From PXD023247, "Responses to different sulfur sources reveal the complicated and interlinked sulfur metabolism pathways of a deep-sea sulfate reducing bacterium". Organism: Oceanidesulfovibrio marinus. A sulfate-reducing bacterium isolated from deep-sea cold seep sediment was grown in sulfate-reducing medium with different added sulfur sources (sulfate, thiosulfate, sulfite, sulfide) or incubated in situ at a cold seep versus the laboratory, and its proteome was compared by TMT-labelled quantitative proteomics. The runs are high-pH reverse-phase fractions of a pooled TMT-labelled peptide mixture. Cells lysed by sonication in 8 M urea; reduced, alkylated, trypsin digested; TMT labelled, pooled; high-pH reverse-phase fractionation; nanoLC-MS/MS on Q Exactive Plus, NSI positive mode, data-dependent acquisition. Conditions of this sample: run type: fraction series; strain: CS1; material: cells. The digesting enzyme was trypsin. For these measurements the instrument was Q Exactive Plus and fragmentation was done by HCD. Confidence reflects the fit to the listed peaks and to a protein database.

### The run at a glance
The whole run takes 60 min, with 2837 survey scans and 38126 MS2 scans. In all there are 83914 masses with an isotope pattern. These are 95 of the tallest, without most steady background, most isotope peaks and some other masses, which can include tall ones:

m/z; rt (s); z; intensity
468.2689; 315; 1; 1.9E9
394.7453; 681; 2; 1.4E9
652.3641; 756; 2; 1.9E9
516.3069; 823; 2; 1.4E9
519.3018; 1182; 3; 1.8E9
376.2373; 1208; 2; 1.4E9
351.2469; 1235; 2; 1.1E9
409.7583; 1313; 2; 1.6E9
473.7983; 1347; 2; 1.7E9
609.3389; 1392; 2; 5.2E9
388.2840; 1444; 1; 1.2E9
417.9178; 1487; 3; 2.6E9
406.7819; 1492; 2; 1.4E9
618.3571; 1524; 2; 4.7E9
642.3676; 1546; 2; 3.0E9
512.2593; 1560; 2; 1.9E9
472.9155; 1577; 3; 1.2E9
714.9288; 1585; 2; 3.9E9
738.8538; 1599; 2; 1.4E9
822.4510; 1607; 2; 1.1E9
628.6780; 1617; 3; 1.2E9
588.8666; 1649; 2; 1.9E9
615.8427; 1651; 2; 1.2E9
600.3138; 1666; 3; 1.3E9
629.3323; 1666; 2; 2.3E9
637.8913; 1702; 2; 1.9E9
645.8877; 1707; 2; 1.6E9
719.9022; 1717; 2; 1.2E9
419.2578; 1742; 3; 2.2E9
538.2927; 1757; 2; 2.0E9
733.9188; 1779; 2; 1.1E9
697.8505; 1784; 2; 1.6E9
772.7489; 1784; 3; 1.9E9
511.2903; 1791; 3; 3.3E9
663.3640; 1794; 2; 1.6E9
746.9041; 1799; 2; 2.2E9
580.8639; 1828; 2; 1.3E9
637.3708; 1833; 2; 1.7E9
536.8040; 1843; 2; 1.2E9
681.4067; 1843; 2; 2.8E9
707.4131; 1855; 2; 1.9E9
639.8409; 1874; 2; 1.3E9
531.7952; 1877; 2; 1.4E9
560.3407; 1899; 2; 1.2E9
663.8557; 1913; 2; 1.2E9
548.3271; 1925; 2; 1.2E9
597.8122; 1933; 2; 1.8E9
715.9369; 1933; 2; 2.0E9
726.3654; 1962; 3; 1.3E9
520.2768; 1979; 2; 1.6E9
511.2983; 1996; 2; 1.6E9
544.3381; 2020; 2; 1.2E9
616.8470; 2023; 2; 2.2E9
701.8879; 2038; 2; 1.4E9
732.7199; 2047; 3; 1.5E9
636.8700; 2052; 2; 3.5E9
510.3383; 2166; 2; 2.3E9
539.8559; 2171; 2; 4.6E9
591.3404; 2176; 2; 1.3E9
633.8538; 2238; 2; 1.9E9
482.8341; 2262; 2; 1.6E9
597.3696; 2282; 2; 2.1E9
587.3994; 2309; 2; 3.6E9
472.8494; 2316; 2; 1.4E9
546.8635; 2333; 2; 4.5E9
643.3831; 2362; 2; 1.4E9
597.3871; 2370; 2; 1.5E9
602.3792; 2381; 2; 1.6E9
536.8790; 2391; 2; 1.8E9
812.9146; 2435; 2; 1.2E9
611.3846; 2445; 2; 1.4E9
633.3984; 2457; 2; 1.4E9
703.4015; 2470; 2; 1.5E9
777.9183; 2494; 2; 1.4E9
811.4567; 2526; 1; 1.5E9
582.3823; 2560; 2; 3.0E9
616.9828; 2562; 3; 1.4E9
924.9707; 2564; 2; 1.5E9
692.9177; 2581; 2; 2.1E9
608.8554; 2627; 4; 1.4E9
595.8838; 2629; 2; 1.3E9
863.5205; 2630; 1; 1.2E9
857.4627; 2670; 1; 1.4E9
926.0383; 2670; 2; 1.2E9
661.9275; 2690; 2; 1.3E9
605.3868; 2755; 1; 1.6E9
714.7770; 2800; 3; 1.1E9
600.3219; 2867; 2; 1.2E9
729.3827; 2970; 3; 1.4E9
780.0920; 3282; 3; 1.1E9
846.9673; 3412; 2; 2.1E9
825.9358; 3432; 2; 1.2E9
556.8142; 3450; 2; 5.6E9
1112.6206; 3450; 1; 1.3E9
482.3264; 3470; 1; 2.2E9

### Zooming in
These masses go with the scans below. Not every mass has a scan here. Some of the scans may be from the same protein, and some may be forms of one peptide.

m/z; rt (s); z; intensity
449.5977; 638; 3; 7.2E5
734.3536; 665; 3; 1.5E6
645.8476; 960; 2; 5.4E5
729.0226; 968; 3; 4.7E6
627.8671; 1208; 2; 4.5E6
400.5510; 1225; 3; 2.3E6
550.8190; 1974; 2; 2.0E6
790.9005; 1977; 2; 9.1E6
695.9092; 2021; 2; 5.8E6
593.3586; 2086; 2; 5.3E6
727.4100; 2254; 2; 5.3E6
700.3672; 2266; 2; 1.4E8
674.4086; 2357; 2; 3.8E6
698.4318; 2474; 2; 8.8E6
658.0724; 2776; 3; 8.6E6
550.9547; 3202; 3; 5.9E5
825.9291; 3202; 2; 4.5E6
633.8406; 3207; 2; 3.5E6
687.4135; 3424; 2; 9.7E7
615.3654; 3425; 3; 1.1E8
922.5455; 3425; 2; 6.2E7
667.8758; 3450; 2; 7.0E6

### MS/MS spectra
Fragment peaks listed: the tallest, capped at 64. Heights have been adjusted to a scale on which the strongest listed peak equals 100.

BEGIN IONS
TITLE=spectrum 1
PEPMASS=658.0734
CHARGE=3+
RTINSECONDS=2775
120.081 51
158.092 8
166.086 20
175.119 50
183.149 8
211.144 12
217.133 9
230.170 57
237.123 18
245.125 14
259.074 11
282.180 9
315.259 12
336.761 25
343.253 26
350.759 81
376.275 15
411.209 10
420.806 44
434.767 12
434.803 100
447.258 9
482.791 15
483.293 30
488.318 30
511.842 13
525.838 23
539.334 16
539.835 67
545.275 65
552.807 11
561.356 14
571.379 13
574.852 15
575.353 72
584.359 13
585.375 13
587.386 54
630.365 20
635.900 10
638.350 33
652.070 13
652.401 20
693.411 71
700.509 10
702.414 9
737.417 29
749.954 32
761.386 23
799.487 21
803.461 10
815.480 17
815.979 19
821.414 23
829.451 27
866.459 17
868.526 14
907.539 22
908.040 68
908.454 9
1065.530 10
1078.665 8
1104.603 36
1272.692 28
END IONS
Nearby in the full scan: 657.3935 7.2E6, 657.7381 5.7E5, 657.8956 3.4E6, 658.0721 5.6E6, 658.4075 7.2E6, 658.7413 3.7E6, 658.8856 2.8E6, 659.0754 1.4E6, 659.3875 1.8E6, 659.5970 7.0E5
Plausible peptides: {"(tmt)-LK(tmt)PAPGFTDLVLSR": "confident"}
Explained peaks: 434.803 b4^2+, 350.759 b2^2+, 693.411 b9^2+, 230.170 whole tag, 587.386 y5, 120.081 F immonium, 175.119 y1, 1104.603 y10, 749.954 b10^2+, 1272.692 y12, 343.253 b1, 799.487 b11^2+, 652.401 precursor-NH3^3+, 815.979 y13^2+ M+1, 815.480 y13^2+, 245.125 y2-NH3, 511.842 b6^2+, 652.070 precursor-H2O^3+, 585.375 b7^2+, 315.259 a1, 552.807 y10^2+, 803.461 y7, 700.509 b2, 635.900 b8^2+, 702.414 y6, 158.092 y1-NH3

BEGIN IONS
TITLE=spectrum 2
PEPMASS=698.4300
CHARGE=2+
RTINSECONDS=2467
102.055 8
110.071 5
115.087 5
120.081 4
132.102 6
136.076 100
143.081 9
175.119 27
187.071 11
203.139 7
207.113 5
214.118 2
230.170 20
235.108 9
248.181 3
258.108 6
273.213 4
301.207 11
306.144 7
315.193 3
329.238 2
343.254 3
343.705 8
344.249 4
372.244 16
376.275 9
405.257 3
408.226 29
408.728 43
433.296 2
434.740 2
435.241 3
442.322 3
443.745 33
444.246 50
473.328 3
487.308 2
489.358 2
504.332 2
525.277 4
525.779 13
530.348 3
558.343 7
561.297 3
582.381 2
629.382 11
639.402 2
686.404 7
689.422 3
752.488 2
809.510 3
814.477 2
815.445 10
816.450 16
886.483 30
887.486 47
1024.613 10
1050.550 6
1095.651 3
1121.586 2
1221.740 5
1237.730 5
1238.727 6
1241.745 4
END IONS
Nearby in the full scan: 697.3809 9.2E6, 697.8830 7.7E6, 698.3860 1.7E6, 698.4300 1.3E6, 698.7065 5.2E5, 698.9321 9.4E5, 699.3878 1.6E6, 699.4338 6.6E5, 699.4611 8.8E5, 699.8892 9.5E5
Plausible peptides: {"(tmt)-AAPIGIGVVVDR": "probable"}
Explained peaks: 175.119 y1, 230.170 whole tag, 372.244 b2, 301.207 b1, 1024.613 y10, 1221.740 b11, 344.249 a2, 273.213 a1, 1095.651 y11, 809.510 b7, 689.422 precursor-H2O^2+, 582.381 b4, 639.402 b5, 752.488 b6, 814.477 y8

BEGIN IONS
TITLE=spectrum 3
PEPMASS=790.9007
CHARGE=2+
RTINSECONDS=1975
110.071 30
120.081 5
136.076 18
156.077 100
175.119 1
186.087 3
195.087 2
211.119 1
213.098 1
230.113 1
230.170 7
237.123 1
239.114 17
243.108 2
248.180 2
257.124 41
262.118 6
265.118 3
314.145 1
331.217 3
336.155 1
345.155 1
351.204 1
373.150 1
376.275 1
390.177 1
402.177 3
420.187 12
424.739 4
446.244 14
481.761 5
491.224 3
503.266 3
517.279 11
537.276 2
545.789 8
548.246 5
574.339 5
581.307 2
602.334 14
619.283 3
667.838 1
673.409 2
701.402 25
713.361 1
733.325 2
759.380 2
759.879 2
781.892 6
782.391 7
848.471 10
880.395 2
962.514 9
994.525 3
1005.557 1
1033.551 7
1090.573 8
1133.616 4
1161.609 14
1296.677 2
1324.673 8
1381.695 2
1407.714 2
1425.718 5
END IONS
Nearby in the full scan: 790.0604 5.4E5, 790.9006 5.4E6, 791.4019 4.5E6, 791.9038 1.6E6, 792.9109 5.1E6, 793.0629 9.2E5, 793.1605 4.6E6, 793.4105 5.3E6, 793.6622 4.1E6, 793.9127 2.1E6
Plausible peptides: {"(tmt)-TDGVVFNAGAYTH": "confident"}
Explained peaks: 156.077 y1, 257.124 y2, 110.071 H immonium, 701.402 b5, 136.076 Y immonium, 239.114 y2-H2O, 1161.609 b10, 446.244 b2, 602.334 b4, 420.187 y3, 848.471 b6, 962.514 b7, 1090.573 b9, 1324.673 b11, 230.170 whole tag, 782.391 precursor-NH3^2+, 1033.551 b8, 262.118 int. FN, 781.892 precursor-H2O^2+, 120.081 F immonium, 548.246 y5, 1425.718 b12, 574.339 a4, 1133.616 a10, 265.118 int. YT, 331.217 b1, 503.266 b3, 186.087 int. NA, 491.224 y4, 619.283 y6, 402.177 y3-H2O, 1296.677 a11, 1407.714 b12-H2O, 243.108 int. NAG, 733.325 y7, 673.409 a5, 880.395 y8, 237.123 int. YT-CO, 314.145 int. NAGA, 336.155 int. AYT, 390.177 int. FNAG, 1005.557 a8

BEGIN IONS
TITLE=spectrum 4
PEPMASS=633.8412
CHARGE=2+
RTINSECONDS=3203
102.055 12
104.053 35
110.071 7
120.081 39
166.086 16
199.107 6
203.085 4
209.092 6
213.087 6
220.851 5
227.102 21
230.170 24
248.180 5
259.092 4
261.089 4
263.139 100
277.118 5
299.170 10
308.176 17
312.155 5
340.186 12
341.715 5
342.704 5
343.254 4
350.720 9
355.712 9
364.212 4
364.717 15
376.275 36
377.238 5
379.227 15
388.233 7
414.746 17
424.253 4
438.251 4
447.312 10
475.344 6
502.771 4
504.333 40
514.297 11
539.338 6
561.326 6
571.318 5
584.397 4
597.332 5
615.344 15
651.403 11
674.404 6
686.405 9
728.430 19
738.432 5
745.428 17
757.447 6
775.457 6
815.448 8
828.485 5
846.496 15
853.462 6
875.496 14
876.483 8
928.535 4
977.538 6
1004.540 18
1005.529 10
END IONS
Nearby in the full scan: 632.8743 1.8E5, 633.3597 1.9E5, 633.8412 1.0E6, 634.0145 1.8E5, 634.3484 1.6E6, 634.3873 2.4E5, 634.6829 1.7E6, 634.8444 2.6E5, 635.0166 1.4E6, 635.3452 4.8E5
Plausible peptides: {"(tmt)-FHTLFEPF": "confident"}
Explained peaks: 263.139 y2, 120.081 F immonium, 230.170 whole tag, 728.430 b4, 1004.540 b6, 166.086 y1, 364.717 b4^2+, 615.344 b3, 875.496 b5, 102.055 E immonium, 514.297 b2, 355.712 b4-H2O^2+, 110.071 H immonium, 377.238 b1, 597.332 b3-H2O, 438.251 b5^2+, 502.771 b6^2+

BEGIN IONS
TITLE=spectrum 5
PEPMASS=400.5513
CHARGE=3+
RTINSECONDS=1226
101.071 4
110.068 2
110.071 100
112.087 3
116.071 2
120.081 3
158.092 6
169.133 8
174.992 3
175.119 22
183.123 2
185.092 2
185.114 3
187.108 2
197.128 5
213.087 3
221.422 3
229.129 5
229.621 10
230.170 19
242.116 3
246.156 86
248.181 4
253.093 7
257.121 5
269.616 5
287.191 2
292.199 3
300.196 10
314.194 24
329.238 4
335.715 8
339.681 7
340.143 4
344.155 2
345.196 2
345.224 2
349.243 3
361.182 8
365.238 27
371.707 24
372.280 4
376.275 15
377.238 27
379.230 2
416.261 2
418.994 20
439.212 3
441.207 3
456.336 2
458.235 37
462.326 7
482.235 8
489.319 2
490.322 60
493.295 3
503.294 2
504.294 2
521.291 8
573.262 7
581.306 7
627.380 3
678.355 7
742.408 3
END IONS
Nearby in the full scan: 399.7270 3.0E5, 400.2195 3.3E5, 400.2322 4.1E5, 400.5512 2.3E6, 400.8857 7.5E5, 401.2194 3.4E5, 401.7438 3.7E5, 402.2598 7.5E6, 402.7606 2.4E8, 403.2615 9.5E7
Plausible peptides: {"(tmt)-FLHDPDAR": "confident"}
Explained peaks: 110.071 H immonium, 246.156 y2, 490.322 b2, 458.235 y4, 377.238 b1, 371.707 b4^2+, 314.194 b3^2+, 175.119 y1, 230.170 whole tag, 229.621 y4^2+, 361.182 y3, 462.326 a2, 253.093 int. HD, 573.262 y5, 158.092 y1-NH3, 229.129 y2-NH3, 213.087 int. DP, 349.243 a1, 441.207 y4-NH3, 742.408 b4, 627.380 b3, 120.081 F immonium, 112.087 R-NH3 immonium, 185.092 int. DP-CO, 344.155 y3-NH3

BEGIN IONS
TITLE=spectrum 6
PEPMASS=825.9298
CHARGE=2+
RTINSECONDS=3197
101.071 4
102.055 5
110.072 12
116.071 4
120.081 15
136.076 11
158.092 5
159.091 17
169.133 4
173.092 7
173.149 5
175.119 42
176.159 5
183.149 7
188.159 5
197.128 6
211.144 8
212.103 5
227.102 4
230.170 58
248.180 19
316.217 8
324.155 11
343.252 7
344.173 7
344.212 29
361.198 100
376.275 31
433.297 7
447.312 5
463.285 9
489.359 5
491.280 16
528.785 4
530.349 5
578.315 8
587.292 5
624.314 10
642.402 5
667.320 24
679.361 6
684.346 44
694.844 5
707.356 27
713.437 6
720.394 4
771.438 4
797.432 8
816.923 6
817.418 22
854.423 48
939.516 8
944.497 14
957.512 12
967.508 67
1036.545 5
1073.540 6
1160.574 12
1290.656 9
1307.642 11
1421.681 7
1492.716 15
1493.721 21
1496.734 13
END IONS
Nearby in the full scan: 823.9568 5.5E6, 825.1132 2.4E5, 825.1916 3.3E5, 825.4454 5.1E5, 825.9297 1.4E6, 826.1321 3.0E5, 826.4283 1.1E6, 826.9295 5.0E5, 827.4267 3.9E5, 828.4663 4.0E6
Plausible peptides: {"(tmt)-NFSEFLPPEWR": "confident"}
Explained peaks: 361.198 y2, 967.508 b6, 230.170 whole tag, 854.423 b5, 684.346 y5, 175.119 y1, 344.212 b1, 707.356 b4, 667.320 y5-NH3, 817.418 precursor-NH3^2+, 159.091 W immonium, 491.280 b2, 120.081 F immonium, 944.497 y7, 1160.574 y9, 324.155 int. PPE, 1307.642 y10, 1290.656 b9, 463.285 a2, 578.315 b3, 939.516 a6, 316.217 a1, 797.432 y6, 211.144 int. LP, 344.173 y2-NH3, 183.149 int. LP-CO, 816.923 precursor-H2O^2+, 679.361 a4, 1073.540 y8, 102.055 E immonium, 587.292 y4, 158.092 y1-NH3, 227.102 int. PE

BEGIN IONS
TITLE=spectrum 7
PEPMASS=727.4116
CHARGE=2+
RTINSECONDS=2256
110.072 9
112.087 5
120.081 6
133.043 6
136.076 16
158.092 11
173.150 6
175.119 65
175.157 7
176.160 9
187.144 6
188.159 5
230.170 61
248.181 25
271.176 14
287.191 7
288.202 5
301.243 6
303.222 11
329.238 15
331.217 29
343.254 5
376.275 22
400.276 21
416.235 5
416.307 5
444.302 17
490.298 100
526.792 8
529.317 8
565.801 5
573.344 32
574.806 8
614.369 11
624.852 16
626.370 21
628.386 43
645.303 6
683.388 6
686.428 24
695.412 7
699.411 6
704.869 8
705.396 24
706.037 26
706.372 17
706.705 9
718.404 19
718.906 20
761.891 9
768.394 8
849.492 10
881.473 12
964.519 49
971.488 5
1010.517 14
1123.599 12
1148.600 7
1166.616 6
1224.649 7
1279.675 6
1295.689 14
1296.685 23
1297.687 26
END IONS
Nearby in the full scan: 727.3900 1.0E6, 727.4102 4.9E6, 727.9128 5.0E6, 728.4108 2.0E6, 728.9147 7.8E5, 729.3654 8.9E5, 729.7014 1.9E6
Plausible peptides: {"(tmt)-TIEIYDTTLR": "confident"}
Explained peaks: 490.298 y4, 175.119 y1, 230.170 whole tag, 964.519 b6, 573.344 b3, 331.217 b1, 686.428 b4, 718.906 precursor-H2O^2+ M+1, 718.404 precursor-H2O^2+, 444.302 b2, 136.076 Y immonium, 1010.517 y8, 271.176 y2-NH3, 881.473 y7, 1123.599 y9, 158.092 y1-NH3, 303.222 a1, 849.492 b5, 768.394 y6, 1148.600 b8-H2O, 1166.616 b8, 416.307 a2, 112.087 R-NH3 immonium, 288.202 y2

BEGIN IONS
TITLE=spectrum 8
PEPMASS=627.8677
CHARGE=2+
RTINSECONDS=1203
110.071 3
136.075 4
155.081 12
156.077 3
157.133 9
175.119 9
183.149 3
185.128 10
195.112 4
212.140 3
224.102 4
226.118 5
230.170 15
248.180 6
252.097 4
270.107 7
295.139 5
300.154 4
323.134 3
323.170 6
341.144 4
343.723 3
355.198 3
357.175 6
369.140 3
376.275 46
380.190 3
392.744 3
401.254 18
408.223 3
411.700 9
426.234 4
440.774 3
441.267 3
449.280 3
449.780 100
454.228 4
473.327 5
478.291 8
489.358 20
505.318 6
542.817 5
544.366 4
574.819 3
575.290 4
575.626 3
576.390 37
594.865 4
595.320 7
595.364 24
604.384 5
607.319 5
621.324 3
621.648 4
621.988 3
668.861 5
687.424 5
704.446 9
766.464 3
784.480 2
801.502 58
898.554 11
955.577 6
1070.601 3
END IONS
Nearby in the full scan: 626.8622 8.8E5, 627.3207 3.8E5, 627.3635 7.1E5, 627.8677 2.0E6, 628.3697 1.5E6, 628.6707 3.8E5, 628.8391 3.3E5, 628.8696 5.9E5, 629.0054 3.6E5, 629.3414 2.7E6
Plausible peptides: {"IADGPPQSIK(tmt)": "confident"}
Explained peaks: 449.780 y6^2+, 801.502 y5, 376.275 y1, 576.390 y3, 489.358 y2, 401.254 y5^2+, 230.170 whole tag, 155.081 int. GP, 898.554 y6, 185.128 b2, 157.133 a2, 704.446 y4, 478.291 y7^2+, 270.107 int. DGP, 323.170 int. PPQ, 955.577 y7, 357.175 b4, 687.424 y4-NH3, 226.118 int. PQ, 195.112 int. PP, 426.234 a5, 454.228 b5, 300.154 b3, 341.144 int. ADGP, 1070.601 y8, 440.774 y6-H2O^2+, 380.190 int. GPPQ, 441.267 y6-NH3^2+, 392.744 y5-NH3^2+, 784.480 y5-NH3

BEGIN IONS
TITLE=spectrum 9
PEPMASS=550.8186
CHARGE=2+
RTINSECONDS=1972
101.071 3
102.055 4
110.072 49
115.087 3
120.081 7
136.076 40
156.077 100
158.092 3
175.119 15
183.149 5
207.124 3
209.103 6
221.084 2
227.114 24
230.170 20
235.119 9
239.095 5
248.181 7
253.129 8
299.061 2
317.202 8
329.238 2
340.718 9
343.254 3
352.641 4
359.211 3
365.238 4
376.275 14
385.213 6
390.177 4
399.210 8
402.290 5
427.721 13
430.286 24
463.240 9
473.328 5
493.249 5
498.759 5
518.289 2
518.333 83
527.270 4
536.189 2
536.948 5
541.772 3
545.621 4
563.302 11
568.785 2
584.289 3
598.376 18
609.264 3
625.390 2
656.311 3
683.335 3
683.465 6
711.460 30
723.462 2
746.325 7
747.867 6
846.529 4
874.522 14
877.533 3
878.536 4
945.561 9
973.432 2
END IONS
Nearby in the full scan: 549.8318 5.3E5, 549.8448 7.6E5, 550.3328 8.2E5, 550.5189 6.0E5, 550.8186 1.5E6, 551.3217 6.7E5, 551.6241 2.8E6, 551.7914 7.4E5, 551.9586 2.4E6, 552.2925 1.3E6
Plausible peptides: {"(tmt)-SIPALYAH": "confident"}
Explained peaks: 156.077 y1, 110.072 H immonium, 136.076 Y immonium, 711.460 b5, 430.286 b2, 227.114 y2, 230.170 whole tag, 598.376 b4, 874.522 b6, 945.561 b7, 317.202 b1, 209.103 y2-H2O, 683.465 a5, 402.290 a2, 390.177 y3, 846.529 a6

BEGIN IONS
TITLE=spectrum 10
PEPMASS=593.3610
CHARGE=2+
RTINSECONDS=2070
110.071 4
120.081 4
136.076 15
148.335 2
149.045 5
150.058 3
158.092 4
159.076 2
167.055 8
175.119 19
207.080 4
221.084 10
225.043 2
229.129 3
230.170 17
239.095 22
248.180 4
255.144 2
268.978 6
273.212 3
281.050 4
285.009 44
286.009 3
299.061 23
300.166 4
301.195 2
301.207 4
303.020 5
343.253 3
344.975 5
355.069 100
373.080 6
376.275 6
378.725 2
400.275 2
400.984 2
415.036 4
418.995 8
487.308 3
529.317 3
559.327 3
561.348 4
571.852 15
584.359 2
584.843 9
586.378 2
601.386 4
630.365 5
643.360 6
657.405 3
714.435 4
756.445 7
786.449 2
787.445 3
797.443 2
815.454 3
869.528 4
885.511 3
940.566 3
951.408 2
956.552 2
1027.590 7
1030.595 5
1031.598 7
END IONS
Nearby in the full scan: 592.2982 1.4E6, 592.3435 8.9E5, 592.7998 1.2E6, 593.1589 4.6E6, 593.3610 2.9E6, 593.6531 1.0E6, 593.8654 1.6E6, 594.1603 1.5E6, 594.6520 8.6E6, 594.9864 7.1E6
Plausible peptides: {"(tmt)-AVENLLAAR": "confident"}
Explained peaks: 175.119 y1, 230.170 whole tag, 584.843 precursor-NH3^2+, 756.445 b5, 643.360 b4, 158.092 y1-NH3, 301.207 b1, 869.528 b6, 300.166 y3-NH3, 229.129 y2-NH3, 940.566 b7, 273.212 a1, 885.511 y8, 529.317 b3, 657.405 y6, 786.449 y7, 400.275 b2, 584.359 precursor-H2O^2+

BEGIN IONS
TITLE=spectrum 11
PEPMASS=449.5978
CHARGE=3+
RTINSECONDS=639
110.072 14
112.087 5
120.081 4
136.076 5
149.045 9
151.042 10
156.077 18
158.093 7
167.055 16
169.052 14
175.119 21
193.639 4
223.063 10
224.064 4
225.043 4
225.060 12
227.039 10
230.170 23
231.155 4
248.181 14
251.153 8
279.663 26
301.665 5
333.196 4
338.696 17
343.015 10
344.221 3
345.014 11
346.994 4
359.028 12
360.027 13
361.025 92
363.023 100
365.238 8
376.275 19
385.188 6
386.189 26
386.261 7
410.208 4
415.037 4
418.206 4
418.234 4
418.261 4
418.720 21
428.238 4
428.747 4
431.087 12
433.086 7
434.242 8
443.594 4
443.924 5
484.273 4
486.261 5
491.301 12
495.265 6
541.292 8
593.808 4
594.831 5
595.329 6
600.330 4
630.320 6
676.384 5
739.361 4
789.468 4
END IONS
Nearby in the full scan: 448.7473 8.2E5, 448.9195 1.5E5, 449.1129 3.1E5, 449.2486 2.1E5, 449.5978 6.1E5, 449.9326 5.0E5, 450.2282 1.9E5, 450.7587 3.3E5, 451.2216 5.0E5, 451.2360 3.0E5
Plausible peptides: {"(tmt)-RGDIGQDK(tmt)": "probable"}
Explained peaks: 279.663 b3^2+, 230.170 whole tag, 376.275 y1, 338.696 y4^2+, 491.301 y2, 541.292 b3-NH3, 486.261 b7^2+, 443.924 precursor-NH3^3+, 112.087 R-NH3 immonium, 676.384 y4, 301.665 y3-NH3^2+, 789.468 y5, 428.747 b6^2+, 443.594 precursor-H2O^3+, 193.639 b1^2+

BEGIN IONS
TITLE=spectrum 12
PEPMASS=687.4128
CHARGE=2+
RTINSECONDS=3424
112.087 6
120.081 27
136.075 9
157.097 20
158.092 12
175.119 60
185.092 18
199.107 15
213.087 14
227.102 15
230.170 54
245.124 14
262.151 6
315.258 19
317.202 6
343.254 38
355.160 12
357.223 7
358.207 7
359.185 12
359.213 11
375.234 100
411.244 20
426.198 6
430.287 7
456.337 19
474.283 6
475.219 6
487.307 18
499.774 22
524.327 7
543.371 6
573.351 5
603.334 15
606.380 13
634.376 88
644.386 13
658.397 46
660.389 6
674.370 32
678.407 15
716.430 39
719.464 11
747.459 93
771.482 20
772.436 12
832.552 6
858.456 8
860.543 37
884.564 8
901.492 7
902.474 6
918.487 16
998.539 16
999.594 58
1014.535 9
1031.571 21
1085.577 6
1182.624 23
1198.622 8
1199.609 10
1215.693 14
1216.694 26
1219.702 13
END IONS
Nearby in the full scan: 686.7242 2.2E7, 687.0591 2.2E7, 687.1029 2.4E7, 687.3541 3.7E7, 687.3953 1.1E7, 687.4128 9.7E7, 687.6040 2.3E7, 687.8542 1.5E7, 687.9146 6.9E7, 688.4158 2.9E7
Plausible peptides: {"(tmt)-LLSDILDLSR": "unlikely", "(tmt)-LLSDILDISR": "unlikely", "(tmt)-LISDILDLSR": "unlikely", "(tmt)-ILSDILDISR": "unlikely"}
Explained peaks (first sequence): 375.234 y3, 175.119 y1, 999.594 b7, 230.170 whole tag, 658.397 b4, 716.430 y6, 343.254 b1, 1031.571 y9, 771.482 b5, 315.258 a1, 456.337 b2, 918.487 y8, 678.407 precursor-H2O^2+, 245.124 y2-NH3, 158.092 y1-NH3, 884.564 b6, 358.207 y3-NH3, 357.223 y3-H2O, 262.151 y2, 112.087 R-NH3 immonium, 543.371 b3

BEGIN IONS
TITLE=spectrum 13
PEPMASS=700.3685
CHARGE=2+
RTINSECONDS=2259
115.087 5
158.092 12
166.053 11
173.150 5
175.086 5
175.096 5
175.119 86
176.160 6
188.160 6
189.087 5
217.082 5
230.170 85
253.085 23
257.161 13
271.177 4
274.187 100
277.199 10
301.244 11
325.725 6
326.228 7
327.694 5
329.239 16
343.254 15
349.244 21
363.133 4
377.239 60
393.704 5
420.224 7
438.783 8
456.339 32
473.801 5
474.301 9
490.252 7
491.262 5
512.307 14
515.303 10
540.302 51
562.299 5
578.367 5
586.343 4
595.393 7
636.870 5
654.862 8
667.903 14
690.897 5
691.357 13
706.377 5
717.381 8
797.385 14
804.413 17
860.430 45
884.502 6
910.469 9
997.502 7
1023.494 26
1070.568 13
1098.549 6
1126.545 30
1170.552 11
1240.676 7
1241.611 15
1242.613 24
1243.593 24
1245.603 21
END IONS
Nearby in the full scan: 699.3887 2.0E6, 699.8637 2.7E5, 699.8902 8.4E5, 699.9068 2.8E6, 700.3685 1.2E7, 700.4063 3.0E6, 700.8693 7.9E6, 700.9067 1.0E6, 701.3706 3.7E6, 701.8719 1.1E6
Plausible peptides: {"(tmt)-FYPC(cam)ISEVR": "confident"}
Explained peaks: 274.187 y2, 175.119 y1, 230.170 whole tag, 377.239 b1, 540.302 b2, 860.430 y7, 1126.545 b7, 1023.494 y8, 349.244 a1, 797.385 b4, 512.307 a2, 691.357 precursor-H2O^2+, 257.161 y2-NH3, 158.092 y1-NH3, 910.469 b5, 997.502 b6, 1098.549 a7, 189.087 int. SE-CO, 217.082 int. SE
Likely also present: (tmt)-VGEAMSPPLIR, 2+, precursor 699.90. Ions: 515.303 b3, 586.343 b4, 595.393 y5, 717.381 b5, 804.413 b6, 884.502 y8, 1070.568 y10

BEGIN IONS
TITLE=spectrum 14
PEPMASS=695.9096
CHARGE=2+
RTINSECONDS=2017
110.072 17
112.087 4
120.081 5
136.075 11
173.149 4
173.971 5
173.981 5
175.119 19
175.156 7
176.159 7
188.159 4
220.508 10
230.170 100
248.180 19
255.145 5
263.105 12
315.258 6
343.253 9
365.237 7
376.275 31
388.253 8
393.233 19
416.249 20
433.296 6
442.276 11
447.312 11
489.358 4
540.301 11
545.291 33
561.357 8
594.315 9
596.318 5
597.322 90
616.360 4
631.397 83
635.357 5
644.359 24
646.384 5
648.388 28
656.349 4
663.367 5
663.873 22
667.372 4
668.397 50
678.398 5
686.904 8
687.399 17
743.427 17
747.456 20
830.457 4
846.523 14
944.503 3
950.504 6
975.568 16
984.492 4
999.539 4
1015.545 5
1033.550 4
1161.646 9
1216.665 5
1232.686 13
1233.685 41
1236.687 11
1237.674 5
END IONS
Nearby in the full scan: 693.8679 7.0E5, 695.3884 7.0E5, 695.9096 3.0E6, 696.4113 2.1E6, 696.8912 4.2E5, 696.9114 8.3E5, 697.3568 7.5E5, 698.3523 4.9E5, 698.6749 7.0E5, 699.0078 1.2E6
Plausible peptides: {"(tmt)-WEVVSNAK(tmt)": "confident"}
Explained peaks: 230.170 whole tag, 545.291 b2, 376.275 y1, 648.388 y4, 644.359 b3, 416.249 b1, 747.456 y5, 743.427 b4, 687.399 precursor-NH3^2+, 975.568 y7, 846.523 y6, 447.312 y2, 686.904 precursor-H2O^2+, 561.357 y3, 388.253 a1, 1015.545 b7, 830.457 b5, 616.360 a3, 944.503 b6

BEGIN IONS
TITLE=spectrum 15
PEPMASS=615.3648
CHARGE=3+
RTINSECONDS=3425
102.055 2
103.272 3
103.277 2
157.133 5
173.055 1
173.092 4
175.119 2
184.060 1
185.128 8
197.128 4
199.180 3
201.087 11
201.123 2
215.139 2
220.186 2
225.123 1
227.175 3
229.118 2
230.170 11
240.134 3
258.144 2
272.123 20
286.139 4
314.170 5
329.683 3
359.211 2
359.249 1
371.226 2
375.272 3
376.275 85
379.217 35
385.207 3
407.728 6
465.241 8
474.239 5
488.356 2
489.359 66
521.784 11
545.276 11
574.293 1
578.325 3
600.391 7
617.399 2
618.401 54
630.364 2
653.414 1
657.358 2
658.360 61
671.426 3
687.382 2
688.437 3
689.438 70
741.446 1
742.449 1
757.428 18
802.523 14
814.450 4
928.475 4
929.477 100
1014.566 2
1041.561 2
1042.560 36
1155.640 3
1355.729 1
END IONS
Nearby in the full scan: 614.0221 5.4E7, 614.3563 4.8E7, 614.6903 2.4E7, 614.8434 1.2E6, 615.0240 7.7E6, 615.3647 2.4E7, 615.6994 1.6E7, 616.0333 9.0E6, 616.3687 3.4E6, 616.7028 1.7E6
Plausible peptides: {"(tmt)-EDALVGDLLAEIK(tmt)": "confident"}
Explained peaks: 929.477 b7, 376.275 y1, 689.438 y4, 489.359 y2, 658.360 b4, 618.401 y3, 1042.560 b8, 272.123 int. VGD, 757.428 b5, 802.523 y5, 545.276 b3, 201.087 int. AE, 230.170 whole tag, 185.128 int. AL, 600.391 y3-H2O, 314.170 int. LAE, 474.239 b2, 157.133 int. AL-CO, 814.450 b6, 173.092 int. AE-CO, 286.139 int. GDL, 1155.640 b9, 385.207 int. LVGD, 671.426 y4-H2O, 227.175 int. LL, 199.180 int. LL-CO, 201.123 int. DL-CO, 102.055 E immonium, 630.364 a4, 1014.566 a8, 229.118 int. DL, 359.211 b1, 359.249 y1-NH3, 173.055 int. GD, 1355.729 b11

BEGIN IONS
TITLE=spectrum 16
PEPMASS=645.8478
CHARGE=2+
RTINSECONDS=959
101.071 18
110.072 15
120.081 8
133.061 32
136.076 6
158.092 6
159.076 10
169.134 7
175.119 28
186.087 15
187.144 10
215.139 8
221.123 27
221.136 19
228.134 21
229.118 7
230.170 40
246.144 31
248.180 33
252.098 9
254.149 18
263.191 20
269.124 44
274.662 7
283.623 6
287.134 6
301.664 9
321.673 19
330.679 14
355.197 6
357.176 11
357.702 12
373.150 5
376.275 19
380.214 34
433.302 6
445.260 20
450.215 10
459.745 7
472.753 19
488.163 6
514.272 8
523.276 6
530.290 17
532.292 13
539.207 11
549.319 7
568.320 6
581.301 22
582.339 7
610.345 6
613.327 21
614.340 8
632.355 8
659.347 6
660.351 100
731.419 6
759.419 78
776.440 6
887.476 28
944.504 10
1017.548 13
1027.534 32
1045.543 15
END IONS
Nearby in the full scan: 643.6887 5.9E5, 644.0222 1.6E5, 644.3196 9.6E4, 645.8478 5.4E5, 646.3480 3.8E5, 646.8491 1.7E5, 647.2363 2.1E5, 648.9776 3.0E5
Plausible peptides: {"(tmt)-SGASQVQGTIN": "confident"}
Explained peaks: 660.351 b5, 759.419 b6, 269.124 int. ASQ-H2O, 230.170 whole tag, 1027.534 b9-H2O, 133.061 y1, 246.144 y2, 887.476 b7, 613.327 y6-H2O, 228.134 y2-H2O, 445.260 b3, 101.071 Q immonium, 1045.543 b9, 1017.548 a9, 532.292 b4, 944.504 b8, 632.355 a5, 229.118 y2-NH3, 731.419 a6, 287.134 int. ASQ

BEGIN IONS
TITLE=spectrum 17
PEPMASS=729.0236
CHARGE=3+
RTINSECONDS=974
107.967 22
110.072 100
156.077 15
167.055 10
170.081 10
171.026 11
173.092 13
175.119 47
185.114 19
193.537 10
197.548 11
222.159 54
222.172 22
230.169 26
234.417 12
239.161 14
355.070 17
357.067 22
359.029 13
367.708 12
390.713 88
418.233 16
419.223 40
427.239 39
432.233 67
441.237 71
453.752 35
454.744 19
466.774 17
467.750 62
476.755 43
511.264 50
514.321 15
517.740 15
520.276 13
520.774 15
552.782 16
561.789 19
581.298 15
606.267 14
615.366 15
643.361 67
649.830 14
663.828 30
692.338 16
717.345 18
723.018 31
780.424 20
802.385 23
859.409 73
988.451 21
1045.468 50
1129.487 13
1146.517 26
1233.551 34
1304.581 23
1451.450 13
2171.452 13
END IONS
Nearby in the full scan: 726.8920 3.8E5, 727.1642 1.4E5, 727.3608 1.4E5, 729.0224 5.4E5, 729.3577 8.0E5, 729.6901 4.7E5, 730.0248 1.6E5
Plausible peptides: {"(tmt)-GQVEHTASTGEGPVNAMDR": "confident"}
Explained peaks: 110.072 H immonium, 390.713 b5^2+, 859.409 y8, 441.237 b6^2+, 643.361 b4, 432.233 b6-H2O^2+, 467.750 b7-H2O^2+, 1045.468 y10, 511.264 b8-H2O^2+, 175.119 y1, 476.755 b7^2+, 1233.551 y12, 723.018 precursor-H2O^3+, 663.828 b11^2+, 230.169 whole tag, 1146.517 y11, 802.385 y7, 1304.581 y13, 988.451 y9, 780.424 b5, 561.789 b9-H2O^2+, 692.338 b12^2+, 615.366 a4, 514.321 b3, 520.774 b8^2+ M+1, 606.267 y5, 520.276 b8^2+, 1129.487 y11-NH3, 173.092 int. TA

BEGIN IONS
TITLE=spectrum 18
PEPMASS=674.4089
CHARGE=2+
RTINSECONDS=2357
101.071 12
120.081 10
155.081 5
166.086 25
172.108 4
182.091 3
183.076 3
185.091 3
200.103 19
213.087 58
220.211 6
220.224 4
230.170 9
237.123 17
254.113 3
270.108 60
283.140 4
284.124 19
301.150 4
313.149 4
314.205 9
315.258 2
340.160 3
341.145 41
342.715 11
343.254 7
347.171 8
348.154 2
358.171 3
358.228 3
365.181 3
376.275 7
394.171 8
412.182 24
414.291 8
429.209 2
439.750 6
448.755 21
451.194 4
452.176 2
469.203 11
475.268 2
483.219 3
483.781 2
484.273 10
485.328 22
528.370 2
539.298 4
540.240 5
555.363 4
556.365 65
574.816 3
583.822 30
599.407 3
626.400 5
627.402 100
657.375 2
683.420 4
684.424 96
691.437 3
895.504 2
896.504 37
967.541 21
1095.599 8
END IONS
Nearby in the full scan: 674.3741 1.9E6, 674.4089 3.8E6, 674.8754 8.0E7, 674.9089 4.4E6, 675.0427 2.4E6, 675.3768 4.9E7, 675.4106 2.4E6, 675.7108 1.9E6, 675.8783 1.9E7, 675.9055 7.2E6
Plausible peptides: unassigned

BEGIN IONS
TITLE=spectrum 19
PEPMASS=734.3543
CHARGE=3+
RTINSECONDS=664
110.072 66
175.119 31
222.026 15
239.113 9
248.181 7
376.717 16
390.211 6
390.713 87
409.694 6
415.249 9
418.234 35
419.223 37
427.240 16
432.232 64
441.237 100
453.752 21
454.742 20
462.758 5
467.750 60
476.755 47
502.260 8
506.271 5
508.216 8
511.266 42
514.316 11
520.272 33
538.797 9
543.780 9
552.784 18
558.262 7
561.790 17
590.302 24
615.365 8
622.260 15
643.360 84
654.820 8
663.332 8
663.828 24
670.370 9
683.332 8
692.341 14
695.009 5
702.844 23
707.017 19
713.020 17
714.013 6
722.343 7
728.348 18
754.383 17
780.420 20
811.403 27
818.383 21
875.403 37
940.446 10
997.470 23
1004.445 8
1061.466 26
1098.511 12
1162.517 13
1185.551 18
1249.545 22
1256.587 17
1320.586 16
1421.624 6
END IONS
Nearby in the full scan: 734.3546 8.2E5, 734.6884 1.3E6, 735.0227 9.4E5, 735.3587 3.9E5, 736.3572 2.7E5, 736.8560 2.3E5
Compared with scan 17, the neutral mass is about 15.99 Da heavier. Shared peaks include scan 17's b5, b5^2+, b6^2+, b7^2+, b8^2+, b11^2+, b12^2+ and y1. Moved by the same mass: that scan's y5 to 622.260, y7 to 818.383, y8 to 875.403, y9 to 1004.445, y10 to 1061.466.
Plausible peptides: {"(tmt)-GQVEHTASTGEGPVNAM(ox)DR": "confident"}
Explained peaks: 441.237 b6^2+, 390.713 b5^2+, 643.360 b4, 110.072 H immonium, 432.232 b6-H2O^2+, 467.750 b7-H2O^2+, 476.755 b7^2+, 511.266 b8-H2O^2+, 875.403 y8, 520.272 b8^2+, 175.119 y1, 811.403 y8-CH4SO, 1061.466 y10, 663.828 b11^2+, 590.302 b10-H2O^2+, 997.470 y10-CH4SO, 1249.545 y12, 818.383 y7, 780.420 b5, 728.348 precursor-H2O^3+, 1185.551 y12-CH4SO, 561.790 b9-H2O^2+, 1256.587 y13-CH4SO, 713.020 precursor-CH4SO^3+, 754.383 y7-CH4SO, 1320.586 y13, 622.260 y5, 692.341 b12^2+, 1162.517 y11, 1098.511 y11-CH4SO, 514.316 b3, 940.446 y9-CH4SO, 239.113 int. HT, 415.249 b2, 1004.445 y9, 615.365 a4, 654.820 b11-H2O^2+, 508.216 y4, 683.332 b12-H2O^2+, 558.262 y5-CH4SO, 1421.624 y14, 409.694 y7^2+

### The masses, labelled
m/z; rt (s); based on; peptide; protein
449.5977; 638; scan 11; (tmt)-RGDIGQDK(tmt); histidine kinase (A0ABX6NKQ4)
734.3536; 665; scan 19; (tmt)-GQVEHTASTGEGPVNAM(ox)DR; Citramalate synthase (A0ABX6NJC9)
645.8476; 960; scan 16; (tmt)-SGASQVQGTIN; Citramalate synthase (A0ABX6NJC9)
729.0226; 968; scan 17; (tmt)-GQVEHTASTGEGPVNAMDR; Citramalate synthase (A0ABX6NJC9)
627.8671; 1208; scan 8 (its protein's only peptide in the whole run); IADGPPQSIK(tmt); ABC transporter ATP-binding protein (A0A6P1ZGD5) (rests on one peptide)
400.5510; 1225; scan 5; (tmt)-FLHDPDAR; DEAD/DEAH box helicase (A0ABX6NMK5)
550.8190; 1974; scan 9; (tmt)-SIPALYAH; DEAD/DEAH box helicase (A0ABX6NMK5)
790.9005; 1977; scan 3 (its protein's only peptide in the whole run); (tmt)-TDGVVFNAGAYTH; aroQ (rests on one peptide)
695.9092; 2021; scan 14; (tmt)-WEVVSNAK(tmt); CpsD/CapB family tyrosine-protein kinase (A0ABX6NAU7)
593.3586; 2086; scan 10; (tmt)-AVENLLAAR; DEAD/DEAH box helicase (A0ABX6NMK5)
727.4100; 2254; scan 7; (tmt)-TIEIYDTTLR; Citramalate synthase (A0ABX6NJC9)
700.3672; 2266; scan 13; (tmt)-FYPC(cam)ISEVR; Citramalate synthase (A0ABX6NJC9)
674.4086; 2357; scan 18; unlabelled; -
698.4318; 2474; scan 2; (tmt)-AAPIGIGVVVDR; histidine kinase (A0ABX6NKQ4)
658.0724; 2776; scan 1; (tmt)-LK(tmt)PAPGFTDLVLSR; CpsD/CapB family tyrosine-protein kinase (A0ABX6NAU7)
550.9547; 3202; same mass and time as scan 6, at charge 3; (tmt)-NFSEFLPPEWR; histidine kinase (A0ABX6NKQ4)
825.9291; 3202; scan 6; (tmt)-NFSEFLPPEWR; histidine kinase (A0ABX6NKQ4)
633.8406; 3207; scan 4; (tmt)-FHTLFEPF; histidine kinase (A0ABX6NKQ4)
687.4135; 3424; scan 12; (tmt)-LLSDILDLSR (I or L uncertain); histidine kinase (A0ABX6NKQ4)
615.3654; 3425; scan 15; (tmt)-EDALVGDLLAEIK(tmt); Citramalate synthase (A0ABX6NJC9)
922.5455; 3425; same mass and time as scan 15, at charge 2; (tmt)-EDALVGDLLAEIK(tmt); Citramalate synthase (A0ABX6NJC9)
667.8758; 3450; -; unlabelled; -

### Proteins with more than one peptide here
- Scans 1 and 14: 2 peptides of CpsD/CapB family tyrosine-protein kinase (E8L03_01680, A0ABX6NAU7). These scans cover residues 95-108 and 192-199 of its 229 residues.
- Scans 2, 4, 6, 11 and 12: 5 peptides of histidine kinase (E8L03_18535, A0ABX6NKQ4). These scans cover residues 88-98, 565-576, 994-1003, 1112-1119 and 1259-1266 of its 1316 residues.
- Scans 5, 9 and 10: 3 peptides of DEAD/DEAH box helicase (E8L03_14150, A0ABX6NMK5). These scans cover residues 59-75 and 111-118 of its 977 residues.
- Scans 7, 13, 15, 16, 17 and 19: 5 peptides of Citramalate synthase (E8L03_14865, A0ABX6NJC9). These scans cover residues 3-12, 224-234, 355-367, 427-445 and 454-462 of its 536 residues.